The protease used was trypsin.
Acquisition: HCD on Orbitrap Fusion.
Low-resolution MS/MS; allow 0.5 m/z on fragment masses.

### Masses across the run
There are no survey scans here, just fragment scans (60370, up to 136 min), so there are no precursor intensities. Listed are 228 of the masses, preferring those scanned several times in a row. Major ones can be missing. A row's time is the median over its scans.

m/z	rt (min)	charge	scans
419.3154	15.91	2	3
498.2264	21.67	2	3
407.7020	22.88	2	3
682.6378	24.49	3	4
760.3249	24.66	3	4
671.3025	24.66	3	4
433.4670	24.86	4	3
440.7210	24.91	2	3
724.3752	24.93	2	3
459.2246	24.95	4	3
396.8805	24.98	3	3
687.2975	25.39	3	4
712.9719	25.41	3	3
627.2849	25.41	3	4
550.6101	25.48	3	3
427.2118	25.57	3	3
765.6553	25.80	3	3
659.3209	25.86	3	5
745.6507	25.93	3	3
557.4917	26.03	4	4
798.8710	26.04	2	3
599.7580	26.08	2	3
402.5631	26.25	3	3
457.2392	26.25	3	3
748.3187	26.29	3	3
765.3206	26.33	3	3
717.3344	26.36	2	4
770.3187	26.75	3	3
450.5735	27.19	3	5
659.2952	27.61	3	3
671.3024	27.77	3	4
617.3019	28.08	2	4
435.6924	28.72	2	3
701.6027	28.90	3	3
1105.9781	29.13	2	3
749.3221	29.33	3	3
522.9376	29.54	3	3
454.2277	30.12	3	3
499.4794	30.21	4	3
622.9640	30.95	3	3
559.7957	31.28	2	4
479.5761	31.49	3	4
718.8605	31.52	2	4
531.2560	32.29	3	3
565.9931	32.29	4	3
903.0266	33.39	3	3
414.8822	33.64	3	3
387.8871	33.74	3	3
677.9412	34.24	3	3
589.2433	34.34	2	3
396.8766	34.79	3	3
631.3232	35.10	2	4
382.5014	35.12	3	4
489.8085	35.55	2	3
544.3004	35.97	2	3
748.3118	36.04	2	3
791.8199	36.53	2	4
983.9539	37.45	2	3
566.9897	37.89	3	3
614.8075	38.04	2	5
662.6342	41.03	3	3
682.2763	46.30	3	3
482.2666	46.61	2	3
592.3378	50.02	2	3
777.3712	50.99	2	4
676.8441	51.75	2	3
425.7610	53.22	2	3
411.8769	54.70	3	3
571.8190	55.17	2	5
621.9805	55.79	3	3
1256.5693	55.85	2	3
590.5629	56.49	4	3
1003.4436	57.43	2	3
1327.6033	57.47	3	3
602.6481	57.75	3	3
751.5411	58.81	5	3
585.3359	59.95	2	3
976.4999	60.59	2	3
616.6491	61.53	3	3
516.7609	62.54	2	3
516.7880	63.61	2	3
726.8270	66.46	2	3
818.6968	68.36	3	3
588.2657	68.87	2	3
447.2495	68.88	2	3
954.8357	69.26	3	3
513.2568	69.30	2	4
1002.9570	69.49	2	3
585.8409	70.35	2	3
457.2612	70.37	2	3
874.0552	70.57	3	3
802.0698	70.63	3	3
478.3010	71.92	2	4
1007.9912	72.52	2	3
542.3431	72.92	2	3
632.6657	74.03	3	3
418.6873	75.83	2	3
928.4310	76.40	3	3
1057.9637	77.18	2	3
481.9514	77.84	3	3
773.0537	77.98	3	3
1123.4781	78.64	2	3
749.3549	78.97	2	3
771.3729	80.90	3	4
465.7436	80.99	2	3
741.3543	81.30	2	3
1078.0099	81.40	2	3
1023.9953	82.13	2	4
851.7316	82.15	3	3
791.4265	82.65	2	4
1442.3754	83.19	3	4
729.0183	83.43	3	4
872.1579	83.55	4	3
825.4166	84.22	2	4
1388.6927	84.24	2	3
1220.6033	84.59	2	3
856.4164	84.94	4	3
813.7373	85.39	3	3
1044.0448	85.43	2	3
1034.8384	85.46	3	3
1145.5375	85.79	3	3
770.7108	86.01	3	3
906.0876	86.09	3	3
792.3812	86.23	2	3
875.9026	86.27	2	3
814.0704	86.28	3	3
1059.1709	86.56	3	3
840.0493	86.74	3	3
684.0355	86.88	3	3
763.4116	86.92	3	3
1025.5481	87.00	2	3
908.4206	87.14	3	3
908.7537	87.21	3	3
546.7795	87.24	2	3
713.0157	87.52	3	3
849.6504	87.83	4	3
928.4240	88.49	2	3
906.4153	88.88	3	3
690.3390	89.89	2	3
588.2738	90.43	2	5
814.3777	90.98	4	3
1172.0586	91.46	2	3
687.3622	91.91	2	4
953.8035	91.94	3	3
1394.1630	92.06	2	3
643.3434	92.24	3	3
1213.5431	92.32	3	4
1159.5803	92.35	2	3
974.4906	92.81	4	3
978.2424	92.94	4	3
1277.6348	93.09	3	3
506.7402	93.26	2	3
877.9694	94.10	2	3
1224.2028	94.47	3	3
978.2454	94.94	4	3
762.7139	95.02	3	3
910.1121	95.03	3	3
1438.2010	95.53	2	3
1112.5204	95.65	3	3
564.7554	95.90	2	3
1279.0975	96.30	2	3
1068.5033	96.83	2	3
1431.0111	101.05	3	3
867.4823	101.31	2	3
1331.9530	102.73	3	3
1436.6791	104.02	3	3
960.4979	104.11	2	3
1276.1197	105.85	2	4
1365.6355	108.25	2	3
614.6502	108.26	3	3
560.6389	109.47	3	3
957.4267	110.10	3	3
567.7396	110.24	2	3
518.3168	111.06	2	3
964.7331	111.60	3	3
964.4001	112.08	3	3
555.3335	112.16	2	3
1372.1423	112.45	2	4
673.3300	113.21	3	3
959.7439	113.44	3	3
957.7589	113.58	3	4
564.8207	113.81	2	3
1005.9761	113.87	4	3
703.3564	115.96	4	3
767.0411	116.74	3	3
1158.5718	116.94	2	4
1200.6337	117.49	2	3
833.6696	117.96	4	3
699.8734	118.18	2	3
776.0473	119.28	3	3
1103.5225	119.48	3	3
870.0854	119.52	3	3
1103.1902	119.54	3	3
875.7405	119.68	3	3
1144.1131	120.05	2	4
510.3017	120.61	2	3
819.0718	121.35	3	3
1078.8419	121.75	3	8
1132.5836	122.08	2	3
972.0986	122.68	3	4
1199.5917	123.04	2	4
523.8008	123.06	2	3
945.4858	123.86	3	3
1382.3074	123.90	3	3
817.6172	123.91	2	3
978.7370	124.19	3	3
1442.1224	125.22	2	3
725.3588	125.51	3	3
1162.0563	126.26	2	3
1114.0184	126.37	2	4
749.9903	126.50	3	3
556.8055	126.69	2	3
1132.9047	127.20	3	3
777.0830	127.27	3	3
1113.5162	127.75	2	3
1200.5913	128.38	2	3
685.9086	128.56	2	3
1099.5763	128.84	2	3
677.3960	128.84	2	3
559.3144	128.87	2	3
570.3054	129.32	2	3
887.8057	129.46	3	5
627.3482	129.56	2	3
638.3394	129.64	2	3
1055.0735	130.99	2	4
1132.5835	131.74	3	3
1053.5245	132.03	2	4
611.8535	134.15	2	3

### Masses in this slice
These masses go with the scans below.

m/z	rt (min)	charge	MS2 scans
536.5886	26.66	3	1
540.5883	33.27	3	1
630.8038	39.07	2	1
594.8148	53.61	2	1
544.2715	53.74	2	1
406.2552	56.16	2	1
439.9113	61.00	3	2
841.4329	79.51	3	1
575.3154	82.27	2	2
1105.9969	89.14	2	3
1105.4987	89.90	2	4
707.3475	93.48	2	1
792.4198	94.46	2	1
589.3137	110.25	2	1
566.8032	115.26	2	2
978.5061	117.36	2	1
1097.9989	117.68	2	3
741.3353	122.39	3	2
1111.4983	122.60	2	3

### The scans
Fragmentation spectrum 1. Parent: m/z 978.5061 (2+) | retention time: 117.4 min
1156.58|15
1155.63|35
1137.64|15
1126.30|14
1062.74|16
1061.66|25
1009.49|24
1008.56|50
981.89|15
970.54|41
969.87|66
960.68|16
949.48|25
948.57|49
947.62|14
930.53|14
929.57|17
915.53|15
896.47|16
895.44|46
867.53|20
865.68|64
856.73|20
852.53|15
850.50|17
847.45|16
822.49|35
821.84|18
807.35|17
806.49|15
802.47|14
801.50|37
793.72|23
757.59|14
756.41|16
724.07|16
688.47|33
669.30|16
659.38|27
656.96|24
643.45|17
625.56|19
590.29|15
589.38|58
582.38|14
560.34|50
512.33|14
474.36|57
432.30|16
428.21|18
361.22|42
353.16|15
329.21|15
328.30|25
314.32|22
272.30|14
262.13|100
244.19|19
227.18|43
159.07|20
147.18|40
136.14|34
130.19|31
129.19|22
Matched peaks:
y1 147.18
y2 262.13
y3 361.22
y4 474.36
y5 589.38
y6 688.47
y7 801.50
y8 948.57
y9 1061.66
y11^2 656.96
y14^2 793.72
y16^2 865.68
b2 227.18
b3 314.32
b5 428.21
b9 895.44
b10 1008.56
b11 1155.63
y1-H2O 129.19
y2-H2O 244.19
b4-H2O 353.16
b11-H2O 1137.64
p-H2O^2 969.87
y5+i 590.29
y7+i 802.47
b9+i 896.47
y8+i 949.48
b10+i 1009.49
y9+i 1062.74
b11+i 1156.58
Best match: [Formyl]-VVSGGTDNHLFLVDLVDK
Confidence: 90%

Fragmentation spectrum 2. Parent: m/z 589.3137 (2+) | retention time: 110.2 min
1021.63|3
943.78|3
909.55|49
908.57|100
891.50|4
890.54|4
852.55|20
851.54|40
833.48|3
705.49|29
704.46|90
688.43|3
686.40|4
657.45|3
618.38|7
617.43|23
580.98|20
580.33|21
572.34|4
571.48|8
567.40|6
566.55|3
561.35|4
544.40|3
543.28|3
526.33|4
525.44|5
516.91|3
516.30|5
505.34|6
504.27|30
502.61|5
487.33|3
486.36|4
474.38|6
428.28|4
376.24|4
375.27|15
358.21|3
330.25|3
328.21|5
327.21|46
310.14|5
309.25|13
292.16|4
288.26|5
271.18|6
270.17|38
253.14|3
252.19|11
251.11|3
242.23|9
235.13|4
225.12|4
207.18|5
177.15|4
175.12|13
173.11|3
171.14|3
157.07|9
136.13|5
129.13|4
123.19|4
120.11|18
Matched peaks:
y1 175.12
y2 288.26
y3 375.27
y4 504.27
y5 617.43
y6 704.46
y7 851.54
y8 908.57
y9 1021.63
b1 157.07
b2 270.17
b3 327.21
b4 474.38
b5 561.35
y3-NH3 358.21
y4-H2O 486.36
y6-H2O 686.40
y7-H2O 833.48
b2-H2O 252.19
b3-H2O 309.25
b5-H2O 543.28
b6-NH3 657.45
a1 129.13
a2 242.23
p-H2O^2 580.33
Imm-F 120.11
y3+i 376.24
y4+i 505.34
y5+i 618.38
y6+i 705.49
y7+i 852.55
y8+i 909.55
Best match: [Formyl]-QLGFSLESIR
Confidence: 90%

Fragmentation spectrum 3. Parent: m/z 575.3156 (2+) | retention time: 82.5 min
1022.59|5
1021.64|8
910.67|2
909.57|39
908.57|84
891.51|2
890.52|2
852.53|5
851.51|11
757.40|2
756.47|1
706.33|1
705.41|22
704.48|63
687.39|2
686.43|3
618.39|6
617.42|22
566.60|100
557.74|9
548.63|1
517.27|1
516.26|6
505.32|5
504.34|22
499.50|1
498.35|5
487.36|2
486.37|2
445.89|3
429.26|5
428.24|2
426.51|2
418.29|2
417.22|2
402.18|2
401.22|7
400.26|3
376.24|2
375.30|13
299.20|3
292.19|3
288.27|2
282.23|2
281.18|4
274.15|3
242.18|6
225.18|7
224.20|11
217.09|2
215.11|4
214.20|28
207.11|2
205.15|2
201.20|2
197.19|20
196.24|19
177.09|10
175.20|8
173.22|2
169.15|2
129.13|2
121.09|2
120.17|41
Against scan 2, this peptide measures about 28.00 Da lighter. Shared peaks include that scan's y2, y3, y4, y5, y6, y7, y8 and y9. Moved by the same mass: scan 2's b2 to 242.18, b3 to 299.20.
Matched peaks:
y1 175.20
y2 288.27
y3 375.30
y4 504.34
y5 617.42
y6 704.48
y7 851.51
y7^2 426.51
y8 908.57
y9 1021.64
b2 242.18
b3 299.20
y4-NH3 487.36
y6-H2O 686.43
y8-H2O 890.52
b2-H2O 224.20
b3-H2O 281.18
b4-H2O 428.24
b4-NH3 429.26
b5-NH3 516.26
b7-H2O 757.40
a2 214.20
p-H2O^2 566.60
Imm-F 120.17
y3+i 376.24
b5-NH3+i 517.27
y6+i 705.41
y7+i 852.53
y8+i 909.57
y9+i 1022.59
Best match: QLGFSLESIR
Confidence: 99%

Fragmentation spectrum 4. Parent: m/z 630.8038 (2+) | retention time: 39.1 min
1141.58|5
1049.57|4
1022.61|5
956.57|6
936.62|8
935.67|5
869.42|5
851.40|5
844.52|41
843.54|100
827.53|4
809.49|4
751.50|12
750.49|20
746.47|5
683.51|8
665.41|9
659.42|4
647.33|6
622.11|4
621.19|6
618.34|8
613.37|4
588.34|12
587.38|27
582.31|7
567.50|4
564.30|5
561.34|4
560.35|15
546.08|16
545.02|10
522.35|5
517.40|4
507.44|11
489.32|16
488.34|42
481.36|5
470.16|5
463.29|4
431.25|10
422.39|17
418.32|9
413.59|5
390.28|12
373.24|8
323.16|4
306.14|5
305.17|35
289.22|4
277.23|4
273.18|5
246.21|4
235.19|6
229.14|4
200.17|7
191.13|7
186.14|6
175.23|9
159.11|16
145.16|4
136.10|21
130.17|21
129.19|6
Matched peaks:
y1 175.23
y2 289.22
y4 517.40
y5 618.34
y6 746.47
y7 843.54
y7^2 422.39
y8 956.57
y10^2 587.38
b2 191.13
b3 305.17
a3 277.23
a4 390.28
y3 or b4 418.32
y7+i 844.52
Best match: SCNIPQTVENR
Confidence: 90%

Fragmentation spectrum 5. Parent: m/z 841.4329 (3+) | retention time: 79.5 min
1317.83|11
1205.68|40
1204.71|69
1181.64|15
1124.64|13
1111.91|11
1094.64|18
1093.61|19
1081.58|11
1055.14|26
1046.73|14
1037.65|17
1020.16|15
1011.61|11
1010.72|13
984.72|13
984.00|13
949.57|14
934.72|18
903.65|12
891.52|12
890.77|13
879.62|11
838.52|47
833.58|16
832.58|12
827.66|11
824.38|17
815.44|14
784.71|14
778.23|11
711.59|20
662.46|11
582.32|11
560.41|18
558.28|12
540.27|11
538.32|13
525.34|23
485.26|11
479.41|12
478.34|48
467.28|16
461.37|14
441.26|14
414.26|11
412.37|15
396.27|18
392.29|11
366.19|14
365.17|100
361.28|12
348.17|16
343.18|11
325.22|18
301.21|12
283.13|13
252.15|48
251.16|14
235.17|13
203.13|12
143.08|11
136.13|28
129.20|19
Matched peaks:
y4 412.37
y5 525.34
y8 838.52
y10 1037.65
y11 1124.64
y12 1181.64
y20^2 934.72
y21^2 984.00
y23^2 1055.14
y24^2 1111.91
b2 143.08
b4 301.21
b5 414.26
b6 485.26
y1-H2O 129.20
y9-NH3 949.57
y22-H2O^2 1010.72
b4-H2O 283.13
b5-H2O 396.27
b6-H2O 467.28
b7-H2O 538.32
b16-H2O^2 662.46
Best match: AAASLAAVSGTAAAS[Formyl]LGSAQPTDLGAHK
Confidence: 20%
Other candidates: AAASLAAVSGT[Formyl]AAASLGSAQPTDLGAHK (10%); AAASLAAVS[Formyl]GTAAASLGSAQPTDLGAHK (5%)
The doubt is over which residue is modified.

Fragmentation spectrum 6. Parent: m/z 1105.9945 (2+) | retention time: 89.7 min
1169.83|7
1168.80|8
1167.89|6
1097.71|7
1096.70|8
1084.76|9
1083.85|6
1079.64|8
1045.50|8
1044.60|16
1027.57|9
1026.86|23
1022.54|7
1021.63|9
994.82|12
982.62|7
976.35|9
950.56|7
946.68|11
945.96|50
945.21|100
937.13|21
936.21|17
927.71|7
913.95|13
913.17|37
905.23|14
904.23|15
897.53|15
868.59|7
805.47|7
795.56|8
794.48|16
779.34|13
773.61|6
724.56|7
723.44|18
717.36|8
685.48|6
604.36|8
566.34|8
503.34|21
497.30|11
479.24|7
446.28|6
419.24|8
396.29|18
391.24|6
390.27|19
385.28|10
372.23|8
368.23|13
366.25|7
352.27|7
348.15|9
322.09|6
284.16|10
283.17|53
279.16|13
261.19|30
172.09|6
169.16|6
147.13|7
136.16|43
Matched peaks:
y1 147.13
y3 261.19
y4 390.27
y5 503.34
y7 723.44
y8 794.48
y9 897.53
y10 1044.60
y16^2 868.59
y18^2 945.21
b3 322.09
b4 419.24
b6 604.36
b7 717.36
y4-H2O 372.23
Imm-Y 136.16
y7+i 724.56
y8+i 795.56
y10+i 1045.50
Best match: SAYPGQITSN[+0.9840]M[+15.9949]FCAGYLEGGK
Confidence: 70%
Other candidates: SAYPGQITSNM[+15.9949]FCAGYLEGGK via the M+1 peak (15%)
Deamidation and a 13C precursor both add about 1 Da.

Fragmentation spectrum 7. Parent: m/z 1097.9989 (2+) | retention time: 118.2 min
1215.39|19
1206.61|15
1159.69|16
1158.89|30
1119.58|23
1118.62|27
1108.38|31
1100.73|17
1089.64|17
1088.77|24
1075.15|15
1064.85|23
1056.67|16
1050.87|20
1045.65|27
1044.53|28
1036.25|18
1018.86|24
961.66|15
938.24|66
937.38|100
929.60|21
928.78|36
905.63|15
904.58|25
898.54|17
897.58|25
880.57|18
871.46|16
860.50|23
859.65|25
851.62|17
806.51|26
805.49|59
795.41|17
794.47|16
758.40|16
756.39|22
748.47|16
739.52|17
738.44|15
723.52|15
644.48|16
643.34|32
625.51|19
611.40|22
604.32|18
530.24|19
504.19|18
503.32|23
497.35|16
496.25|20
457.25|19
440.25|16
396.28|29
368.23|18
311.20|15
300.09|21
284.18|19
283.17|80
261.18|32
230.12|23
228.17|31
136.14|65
Matched peaks:
y3 261.18
y5 503.32
y7 723.52
y8 794.47
y9 897.58
y10 1044.53
y14^2 739.52
y18^2 937.38
b6 604.32
p-H2O^2 1088.77
Imm-Y 136.14
y9+i 898.54
Best match: SAYPGQITSNMFCAGYLEGGK via the M+1 peak
Confidence: 35%
Other candidates: SAYPGQITSN[+0.9840]MFCAGYLEGGK (30%)
Deamidation and a 13C precursor both add about 1 Da.

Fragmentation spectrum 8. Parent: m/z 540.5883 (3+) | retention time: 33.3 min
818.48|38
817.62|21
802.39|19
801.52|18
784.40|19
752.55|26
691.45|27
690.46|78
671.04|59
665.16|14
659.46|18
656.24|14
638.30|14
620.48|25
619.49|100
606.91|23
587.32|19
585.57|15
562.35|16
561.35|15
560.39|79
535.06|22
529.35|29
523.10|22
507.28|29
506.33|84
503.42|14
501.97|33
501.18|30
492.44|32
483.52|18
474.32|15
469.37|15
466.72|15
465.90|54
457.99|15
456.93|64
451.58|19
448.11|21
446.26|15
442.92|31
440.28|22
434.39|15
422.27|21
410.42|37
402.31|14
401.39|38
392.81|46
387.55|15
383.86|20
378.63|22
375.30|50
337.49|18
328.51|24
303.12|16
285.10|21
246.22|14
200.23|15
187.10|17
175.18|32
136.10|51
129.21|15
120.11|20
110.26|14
Matched peaks:
y1 175.18
y3 375.30
y4 506.33
y5 619.49
y6 690.46
y7 818.48
b2 303.12
b3 440.28
b4 587.32
b6 802.39
b7^2 465.90
b8^2 501.18
y7-NH3 801.52
b3-H2O 422.27
b6-H2O 784.40
b7-H2O^2 456.93
b8-H2O^2 492.44
Imm-H 110.26
Imm-F 120.11
y4+i 507.28
y5+i 620.48
y6+i 691.45
Best match: [Formyl]-HHHFSQQALMAER
Confidence: 55%

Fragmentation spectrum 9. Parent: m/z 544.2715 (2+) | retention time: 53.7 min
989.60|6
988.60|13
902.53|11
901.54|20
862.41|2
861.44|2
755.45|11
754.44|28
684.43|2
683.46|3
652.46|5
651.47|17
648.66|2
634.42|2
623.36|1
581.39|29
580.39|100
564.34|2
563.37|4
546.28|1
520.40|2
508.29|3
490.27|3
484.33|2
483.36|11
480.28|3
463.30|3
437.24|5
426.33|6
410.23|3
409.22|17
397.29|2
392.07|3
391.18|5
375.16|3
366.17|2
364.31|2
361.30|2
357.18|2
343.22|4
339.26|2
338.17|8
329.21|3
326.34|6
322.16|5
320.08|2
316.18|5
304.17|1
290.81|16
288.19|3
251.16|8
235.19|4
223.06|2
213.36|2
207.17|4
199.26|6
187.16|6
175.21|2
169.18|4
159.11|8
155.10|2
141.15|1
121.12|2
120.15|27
Matched peaks:
y1 175.21
y3 329.21
y4 426.33
y5 483.36
y6 580.39
y6^2 290.81
y7 651.47
y7^2 326.34
y8 754.44
y9 901.54
y10 988.60
b2 187.16
b4 437.24
b5 508.29
y6-NH3 563.37
b2-H2O 169.18
b3-H2O 316.18
b5-H2O 490.27
a2 159.11
a4 409.22
a5 480.28
Imm-F 120.15
y5+i 484.33
y6-NH3+i 564.34
y6+i 581.39
y7+i 652.46
y8+i 755.45
y9+i 902.53
y10+i 989.60
Best match: VSFCAPGPPGR
Confidence: 90%

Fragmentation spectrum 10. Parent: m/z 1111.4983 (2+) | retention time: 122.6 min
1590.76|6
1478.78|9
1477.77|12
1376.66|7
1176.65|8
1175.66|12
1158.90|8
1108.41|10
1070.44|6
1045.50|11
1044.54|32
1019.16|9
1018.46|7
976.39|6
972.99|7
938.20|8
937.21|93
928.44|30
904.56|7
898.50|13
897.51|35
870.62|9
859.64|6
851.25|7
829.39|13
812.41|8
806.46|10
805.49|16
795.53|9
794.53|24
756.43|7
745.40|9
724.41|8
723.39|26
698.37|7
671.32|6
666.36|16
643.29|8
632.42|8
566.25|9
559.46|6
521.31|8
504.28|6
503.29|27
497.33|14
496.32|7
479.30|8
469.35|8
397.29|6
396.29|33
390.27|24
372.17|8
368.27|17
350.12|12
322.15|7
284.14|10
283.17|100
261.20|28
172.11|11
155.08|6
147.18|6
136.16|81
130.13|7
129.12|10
Matched peaks:
y1 147.18
y3 261.20
y4 390.27
y5 503.29
y6 666.36
y7 723.39
y8 794.53
y9 897.51
y10 1044.54
y11 1175.66
y13 1376.66
y14 1477.77
y15 1590.76
y18^2 937.21
y19^2 1018.46
b3 350.12
b5 504.28
b6 632.42
b7 745.40
y1-H2O 129.12
y4-H2O 372.17
b8-NH3 829.39
a3 322.15
Imm-Y 136.16
y7+i 724.41
y8+i 795.53
y9+i 898.50
y10+i 1045.50
y11+i 1176.65
y14+i 1478.78
Best match: [+27.9949]-SAYPGQITSNMFCAGYLEGGK
Confidence: 20%
Other candidates: S[+27.9949]AYPGQITSNMFCAGYLEGGK (20%)
The doubt is over which residue is modified.

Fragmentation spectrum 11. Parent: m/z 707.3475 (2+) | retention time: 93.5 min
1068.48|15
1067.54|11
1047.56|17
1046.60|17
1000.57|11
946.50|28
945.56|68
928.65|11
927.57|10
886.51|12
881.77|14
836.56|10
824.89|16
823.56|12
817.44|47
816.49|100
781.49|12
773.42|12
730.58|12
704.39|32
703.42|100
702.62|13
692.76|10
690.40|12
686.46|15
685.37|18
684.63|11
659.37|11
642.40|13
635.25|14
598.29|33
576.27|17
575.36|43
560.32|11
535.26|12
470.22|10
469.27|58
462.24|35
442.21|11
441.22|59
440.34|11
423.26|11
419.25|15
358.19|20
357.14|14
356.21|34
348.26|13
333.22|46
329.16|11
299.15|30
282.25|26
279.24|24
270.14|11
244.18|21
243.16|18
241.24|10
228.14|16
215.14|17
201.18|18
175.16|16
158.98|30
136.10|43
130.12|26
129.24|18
Matched peaks:
y1 175.16
y3 333.22
y4 462.24
y5 575.36
y6 703.42
y7 816.49
y8 945.56
b2 241.24
b3 356.21
b4 469.27
b5 598.29
y6-H2O 685.37
y8-H2O 927.57
a4 441.22
b4+i 470.22
y5+i 576.27
y6+i 704.39
y7+i 817.44
y8+i 946.50
Best match: [Gln->pyro-Glu]-QEDLEIQLEGTR
Confidence: 99%

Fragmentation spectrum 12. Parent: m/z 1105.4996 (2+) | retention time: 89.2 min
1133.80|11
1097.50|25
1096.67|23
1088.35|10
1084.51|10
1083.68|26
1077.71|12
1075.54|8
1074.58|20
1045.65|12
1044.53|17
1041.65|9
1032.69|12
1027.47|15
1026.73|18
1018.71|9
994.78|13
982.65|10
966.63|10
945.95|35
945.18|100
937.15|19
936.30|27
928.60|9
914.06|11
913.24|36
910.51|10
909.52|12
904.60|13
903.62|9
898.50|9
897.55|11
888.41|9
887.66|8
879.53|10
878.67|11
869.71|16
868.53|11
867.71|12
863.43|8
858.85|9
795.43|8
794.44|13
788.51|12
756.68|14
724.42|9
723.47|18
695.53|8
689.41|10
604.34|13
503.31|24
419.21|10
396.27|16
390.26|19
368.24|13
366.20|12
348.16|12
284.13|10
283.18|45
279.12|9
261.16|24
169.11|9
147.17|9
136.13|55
Matched peaks:
y1 147.17
y3 261.16
y4 390.26
y5 503.31
y7 723.47
y8 794.44
y9 897.55
y10 1044.53
y18^2 945.18
y19^2 1026.73
b4 419.21
b6 604.34
y10-NH3 1027.47
b9-NH3 888.41
a7 689.41
p-H2O^2 1096.67
Imm-Y 136.13
y7+i 724.42
y8+i 795.43
y10+i 1045.65
Best match: SAYPGQITSNM[+15.9949]FCAGYLEGGK
Confidence: 90%

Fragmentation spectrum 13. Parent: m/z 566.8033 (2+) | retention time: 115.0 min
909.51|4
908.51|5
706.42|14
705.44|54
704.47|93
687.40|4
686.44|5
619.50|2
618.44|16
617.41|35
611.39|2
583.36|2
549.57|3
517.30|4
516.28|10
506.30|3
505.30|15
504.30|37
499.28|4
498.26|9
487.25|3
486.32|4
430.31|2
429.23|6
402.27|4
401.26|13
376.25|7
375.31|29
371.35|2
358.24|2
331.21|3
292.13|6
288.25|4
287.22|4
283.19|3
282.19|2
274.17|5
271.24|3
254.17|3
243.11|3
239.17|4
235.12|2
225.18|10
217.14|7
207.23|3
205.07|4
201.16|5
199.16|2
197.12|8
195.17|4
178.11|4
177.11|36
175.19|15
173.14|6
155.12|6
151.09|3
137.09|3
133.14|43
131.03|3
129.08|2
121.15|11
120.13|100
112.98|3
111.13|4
Against scan 3, this peptide measures about 17.02 Da lighter. Shared peaks include that scan's y1, y2, y3, y4, y5, y6 and y8. Shifted by that mass: scan 3's b2 to 225.18, b3 to 282.19.
Matched peaks:
y1 175.19
y2 288.25
y3 375.31
y4 504.30
y5 617.41
y6 704.47
y8 908.51
b2 225.18
b3 282.19
b4 429.23
b5 516.28
y2-NH3 271.24
y3-NH3 358.24
y4-H2O 486.32
y6-H2O 686.44
b2-H2O 207.23
b5-H2O 498.26
b6-H2O 611.39
a2 197.12
a3 254.17
a4 401.26
Imm-F 120.13
y3+i 376.25
y4+i 505.30
b5+i 517.30
y5+i 618.44
y6+i 705.44
Best match: [Gln->pyro-Glu]-QLGFSLESIR
Confidence: 99%

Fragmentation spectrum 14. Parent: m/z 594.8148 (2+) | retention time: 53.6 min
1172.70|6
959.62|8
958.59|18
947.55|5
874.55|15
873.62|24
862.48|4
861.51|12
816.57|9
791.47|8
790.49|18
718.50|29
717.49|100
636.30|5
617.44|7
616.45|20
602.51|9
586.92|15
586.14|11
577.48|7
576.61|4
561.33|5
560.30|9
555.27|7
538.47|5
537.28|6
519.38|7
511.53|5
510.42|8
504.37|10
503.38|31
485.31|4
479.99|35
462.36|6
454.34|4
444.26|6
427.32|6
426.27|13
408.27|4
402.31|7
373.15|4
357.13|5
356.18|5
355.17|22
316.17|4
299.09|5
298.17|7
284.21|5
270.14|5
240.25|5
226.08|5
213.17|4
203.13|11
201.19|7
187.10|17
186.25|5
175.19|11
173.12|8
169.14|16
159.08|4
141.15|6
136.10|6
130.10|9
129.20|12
Matched peaks:
y1 175.19
y3 402.31
y4 503.38
y5 616.45
y6 717.49
y7 816.57
y8 873.62
b2 187.10
b3 316.17
b4 373.15
y4-H2O 485.31
b2-H2O 169.14
b3-H2O 298.17
b4-H2O 355.17
b5-H2O 454.34
b6-H2O 555.27
a2 159.08
a5 444.26
p-H2O^2 586.14
y4+i 504.37
y5+i 617.44
y6+i 718.50
y8+i 874.55
Best match: EGEGVTITNLR
Confidence: 99%

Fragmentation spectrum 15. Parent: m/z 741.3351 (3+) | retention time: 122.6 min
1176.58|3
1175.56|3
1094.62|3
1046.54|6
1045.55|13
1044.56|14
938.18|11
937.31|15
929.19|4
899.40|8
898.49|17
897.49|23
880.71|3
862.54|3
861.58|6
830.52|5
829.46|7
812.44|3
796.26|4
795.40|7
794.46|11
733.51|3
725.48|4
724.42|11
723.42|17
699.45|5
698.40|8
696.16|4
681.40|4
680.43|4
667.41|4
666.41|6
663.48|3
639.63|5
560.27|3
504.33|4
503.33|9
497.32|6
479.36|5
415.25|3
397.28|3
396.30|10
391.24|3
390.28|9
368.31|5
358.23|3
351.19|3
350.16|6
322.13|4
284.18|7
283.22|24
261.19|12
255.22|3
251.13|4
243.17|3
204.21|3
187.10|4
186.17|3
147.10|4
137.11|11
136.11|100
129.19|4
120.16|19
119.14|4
Matched peaks:
y1 147.10
y2 204.21
y3 261.19
y4 390.28
y5 503.33
y6 666.41
y7 723.42
y8 794.46
y9 897.49
y10 1044.56
y11 1175.56
y18^2 937.31
b2 187.10
b3 350.16
b12^2 663.48
y1-H2O 129.19
y2-H2O 186.17
b8-NH3 829.46
a3 322.13
Imm-F 120.16
Imm-Y 136.11
y4+i 391.24
y8+i 795.40
y9+i 898.49
Best match: [+27.9949]-SAYPGQITSNMFCAGYLEGGK
Confidence: 20%
Other candidates: S[+27.9949]AYPGQITSNMFCAGYLEGGK (15%)
The doubt is over which residue is modified.

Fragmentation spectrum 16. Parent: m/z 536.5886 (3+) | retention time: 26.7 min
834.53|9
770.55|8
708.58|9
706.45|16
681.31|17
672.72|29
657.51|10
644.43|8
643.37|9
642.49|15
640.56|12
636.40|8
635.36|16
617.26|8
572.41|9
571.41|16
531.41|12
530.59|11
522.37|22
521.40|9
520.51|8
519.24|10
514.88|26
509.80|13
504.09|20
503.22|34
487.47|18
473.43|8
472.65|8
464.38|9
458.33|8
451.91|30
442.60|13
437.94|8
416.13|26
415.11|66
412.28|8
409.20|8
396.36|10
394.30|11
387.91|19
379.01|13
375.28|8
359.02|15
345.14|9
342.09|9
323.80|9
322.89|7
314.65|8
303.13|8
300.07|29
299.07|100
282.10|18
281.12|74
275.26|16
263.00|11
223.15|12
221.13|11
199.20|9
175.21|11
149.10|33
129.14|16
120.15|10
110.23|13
Matched peaks:
y1 175.21
y3 375.28
y4 522.37
y5 635.36
y6 706.45
y7 834.53
b2 275.26
b3 412.28
b5^2 323.80
b6^2 387.91
b7^2 451.91
b8^2 487.47
b3-H2O 394.30
Imm-H 110.23
Imm-F 120.15
y5+i 636.40
Best match: HHHFSQQALM[Oxidation]AER
Confidence: 99%

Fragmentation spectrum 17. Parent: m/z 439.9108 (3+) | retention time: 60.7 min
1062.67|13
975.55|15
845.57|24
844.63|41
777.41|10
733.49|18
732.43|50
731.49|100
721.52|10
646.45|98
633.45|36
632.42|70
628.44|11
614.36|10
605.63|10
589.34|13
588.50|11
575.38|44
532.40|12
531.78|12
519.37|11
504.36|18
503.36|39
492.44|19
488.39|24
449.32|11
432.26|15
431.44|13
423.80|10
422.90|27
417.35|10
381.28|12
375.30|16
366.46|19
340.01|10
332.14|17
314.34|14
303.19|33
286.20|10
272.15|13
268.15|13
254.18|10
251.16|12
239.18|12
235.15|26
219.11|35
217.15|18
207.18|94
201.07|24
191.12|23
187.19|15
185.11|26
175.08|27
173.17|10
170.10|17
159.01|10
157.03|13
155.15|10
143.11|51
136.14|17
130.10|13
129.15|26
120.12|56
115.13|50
Matched peaks:
y1 175.08
y2 303.19
y3 432.26
y4 503.36
y5 632.42
y6 731.49
y6^2 366.46
y7 844.63
y7^2 422.90
y8 975.55
y8^2 488.39
y9 1062.67
y9^2 531.78
y10^2 588.50
b2 143.11
y2-NH3 286.20
y5-H2O 614.36
a2 115.13
y4+i 504.36
y5+i 633.45
y6+i 732.43
y7+i 845.57
Best match: AALSMIVEAEKR
Confidence: 99%

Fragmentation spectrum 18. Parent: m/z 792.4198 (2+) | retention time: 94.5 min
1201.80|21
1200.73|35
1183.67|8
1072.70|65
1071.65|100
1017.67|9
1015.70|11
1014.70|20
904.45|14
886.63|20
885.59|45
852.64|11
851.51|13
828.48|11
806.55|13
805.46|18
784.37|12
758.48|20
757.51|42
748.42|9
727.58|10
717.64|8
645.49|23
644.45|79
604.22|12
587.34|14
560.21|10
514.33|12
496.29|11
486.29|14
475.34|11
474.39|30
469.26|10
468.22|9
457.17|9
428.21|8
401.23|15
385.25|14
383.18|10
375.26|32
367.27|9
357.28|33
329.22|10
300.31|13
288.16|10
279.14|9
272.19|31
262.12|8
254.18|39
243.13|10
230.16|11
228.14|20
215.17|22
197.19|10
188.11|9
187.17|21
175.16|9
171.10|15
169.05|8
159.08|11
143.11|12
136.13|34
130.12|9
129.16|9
Matched peaks:
y1 175.16
y2 288.16
y3 401.23
b2 230.16
b4 486.29
y3-H2O 383.18
y4-H2O 514.33
y7-H2O 851.51
b4-H2O 468.22
b4-NH3 469.26
Best match: QTQKDLEHAMLLR via the M+1 peak
Confidence: 35%

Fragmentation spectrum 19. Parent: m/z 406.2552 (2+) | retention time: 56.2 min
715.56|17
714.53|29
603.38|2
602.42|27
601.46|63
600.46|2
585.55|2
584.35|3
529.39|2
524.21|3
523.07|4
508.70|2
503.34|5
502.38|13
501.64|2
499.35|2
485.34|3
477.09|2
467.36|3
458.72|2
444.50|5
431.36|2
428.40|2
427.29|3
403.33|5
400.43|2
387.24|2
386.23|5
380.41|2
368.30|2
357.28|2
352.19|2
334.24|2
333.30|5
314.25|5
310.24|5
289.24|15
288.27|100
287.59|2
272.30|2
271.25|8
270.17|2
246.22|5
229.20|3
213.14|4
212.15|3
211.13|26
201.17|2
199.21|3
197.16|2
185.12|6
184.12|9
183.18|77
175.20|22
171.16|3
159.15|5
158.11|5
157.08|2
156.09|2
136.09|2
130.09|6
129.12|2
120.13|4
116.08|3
Matched peaks:
y1 175.20
y2 288.27
y3 403.33
y4 502.38
y5 601.46
y6 714.53
b2 211.13
b3 310.24
y1-NH3 158.11
y2-NH3 271.25
y3-NH3 386.23
y4-NH3 485.34
a2 183.18
y4+i 503.34
y5+i 602.42
y6+i 715.56
Best match: PIVVDLR
Confidence: 99%

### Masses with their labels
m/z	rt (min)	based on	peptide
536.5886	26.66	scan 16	HHHFSQQALM[Oxidation]AER
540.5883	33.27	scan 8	[Formyl]-HHHFSQQALMAER (uncertain)
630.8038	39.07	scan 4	SCNIPQTVENR
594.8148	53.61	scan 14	EGEGVTITNLR
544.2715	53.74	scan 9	VSFCAPGPPGR
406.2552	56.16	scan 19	PIVVDLR
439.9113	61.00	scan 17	AALSMIVEAEKR
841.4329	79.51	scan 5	AAASLAAVSGTAAAS[Formyl]LGSAQPTDLGAHK (only a guess)
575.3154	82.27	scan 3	QLGFSLESIR
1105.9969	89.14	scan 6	SAYPGQITSN[+0.9840]M[+15.9949]FCAGYLEGGK (uncertain)
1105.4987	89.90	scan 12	SAYPGQITSNM[+15.9949]FCAGYLEGGK
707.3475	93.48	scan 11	[Gln->pyro-Glu]-QEDLEIQLEGTR
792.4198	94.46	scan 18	QTQKDLEHAMLLR via the M+1 peak (only a guess)
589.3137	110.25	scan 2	[Formyl]-QLGFSLESIR
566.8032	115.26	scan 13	[Gln->pyro-Glu]-QLGFSLESIR
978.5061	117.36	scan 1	[Formyl]-VVSGGTDNHLFLVDLVDK
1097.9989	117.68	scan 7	SAYPGQITSNMFCAGYLEGGK via the M+1 peak (only a guess)
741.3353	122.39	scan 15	[+27.9949]-SAYPGQITSNMFCAGYLEGGK (only a guess)
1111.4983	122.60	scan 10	[+27.9949]-SAYPGQITSNMFCAGYLEGGK (only a guess)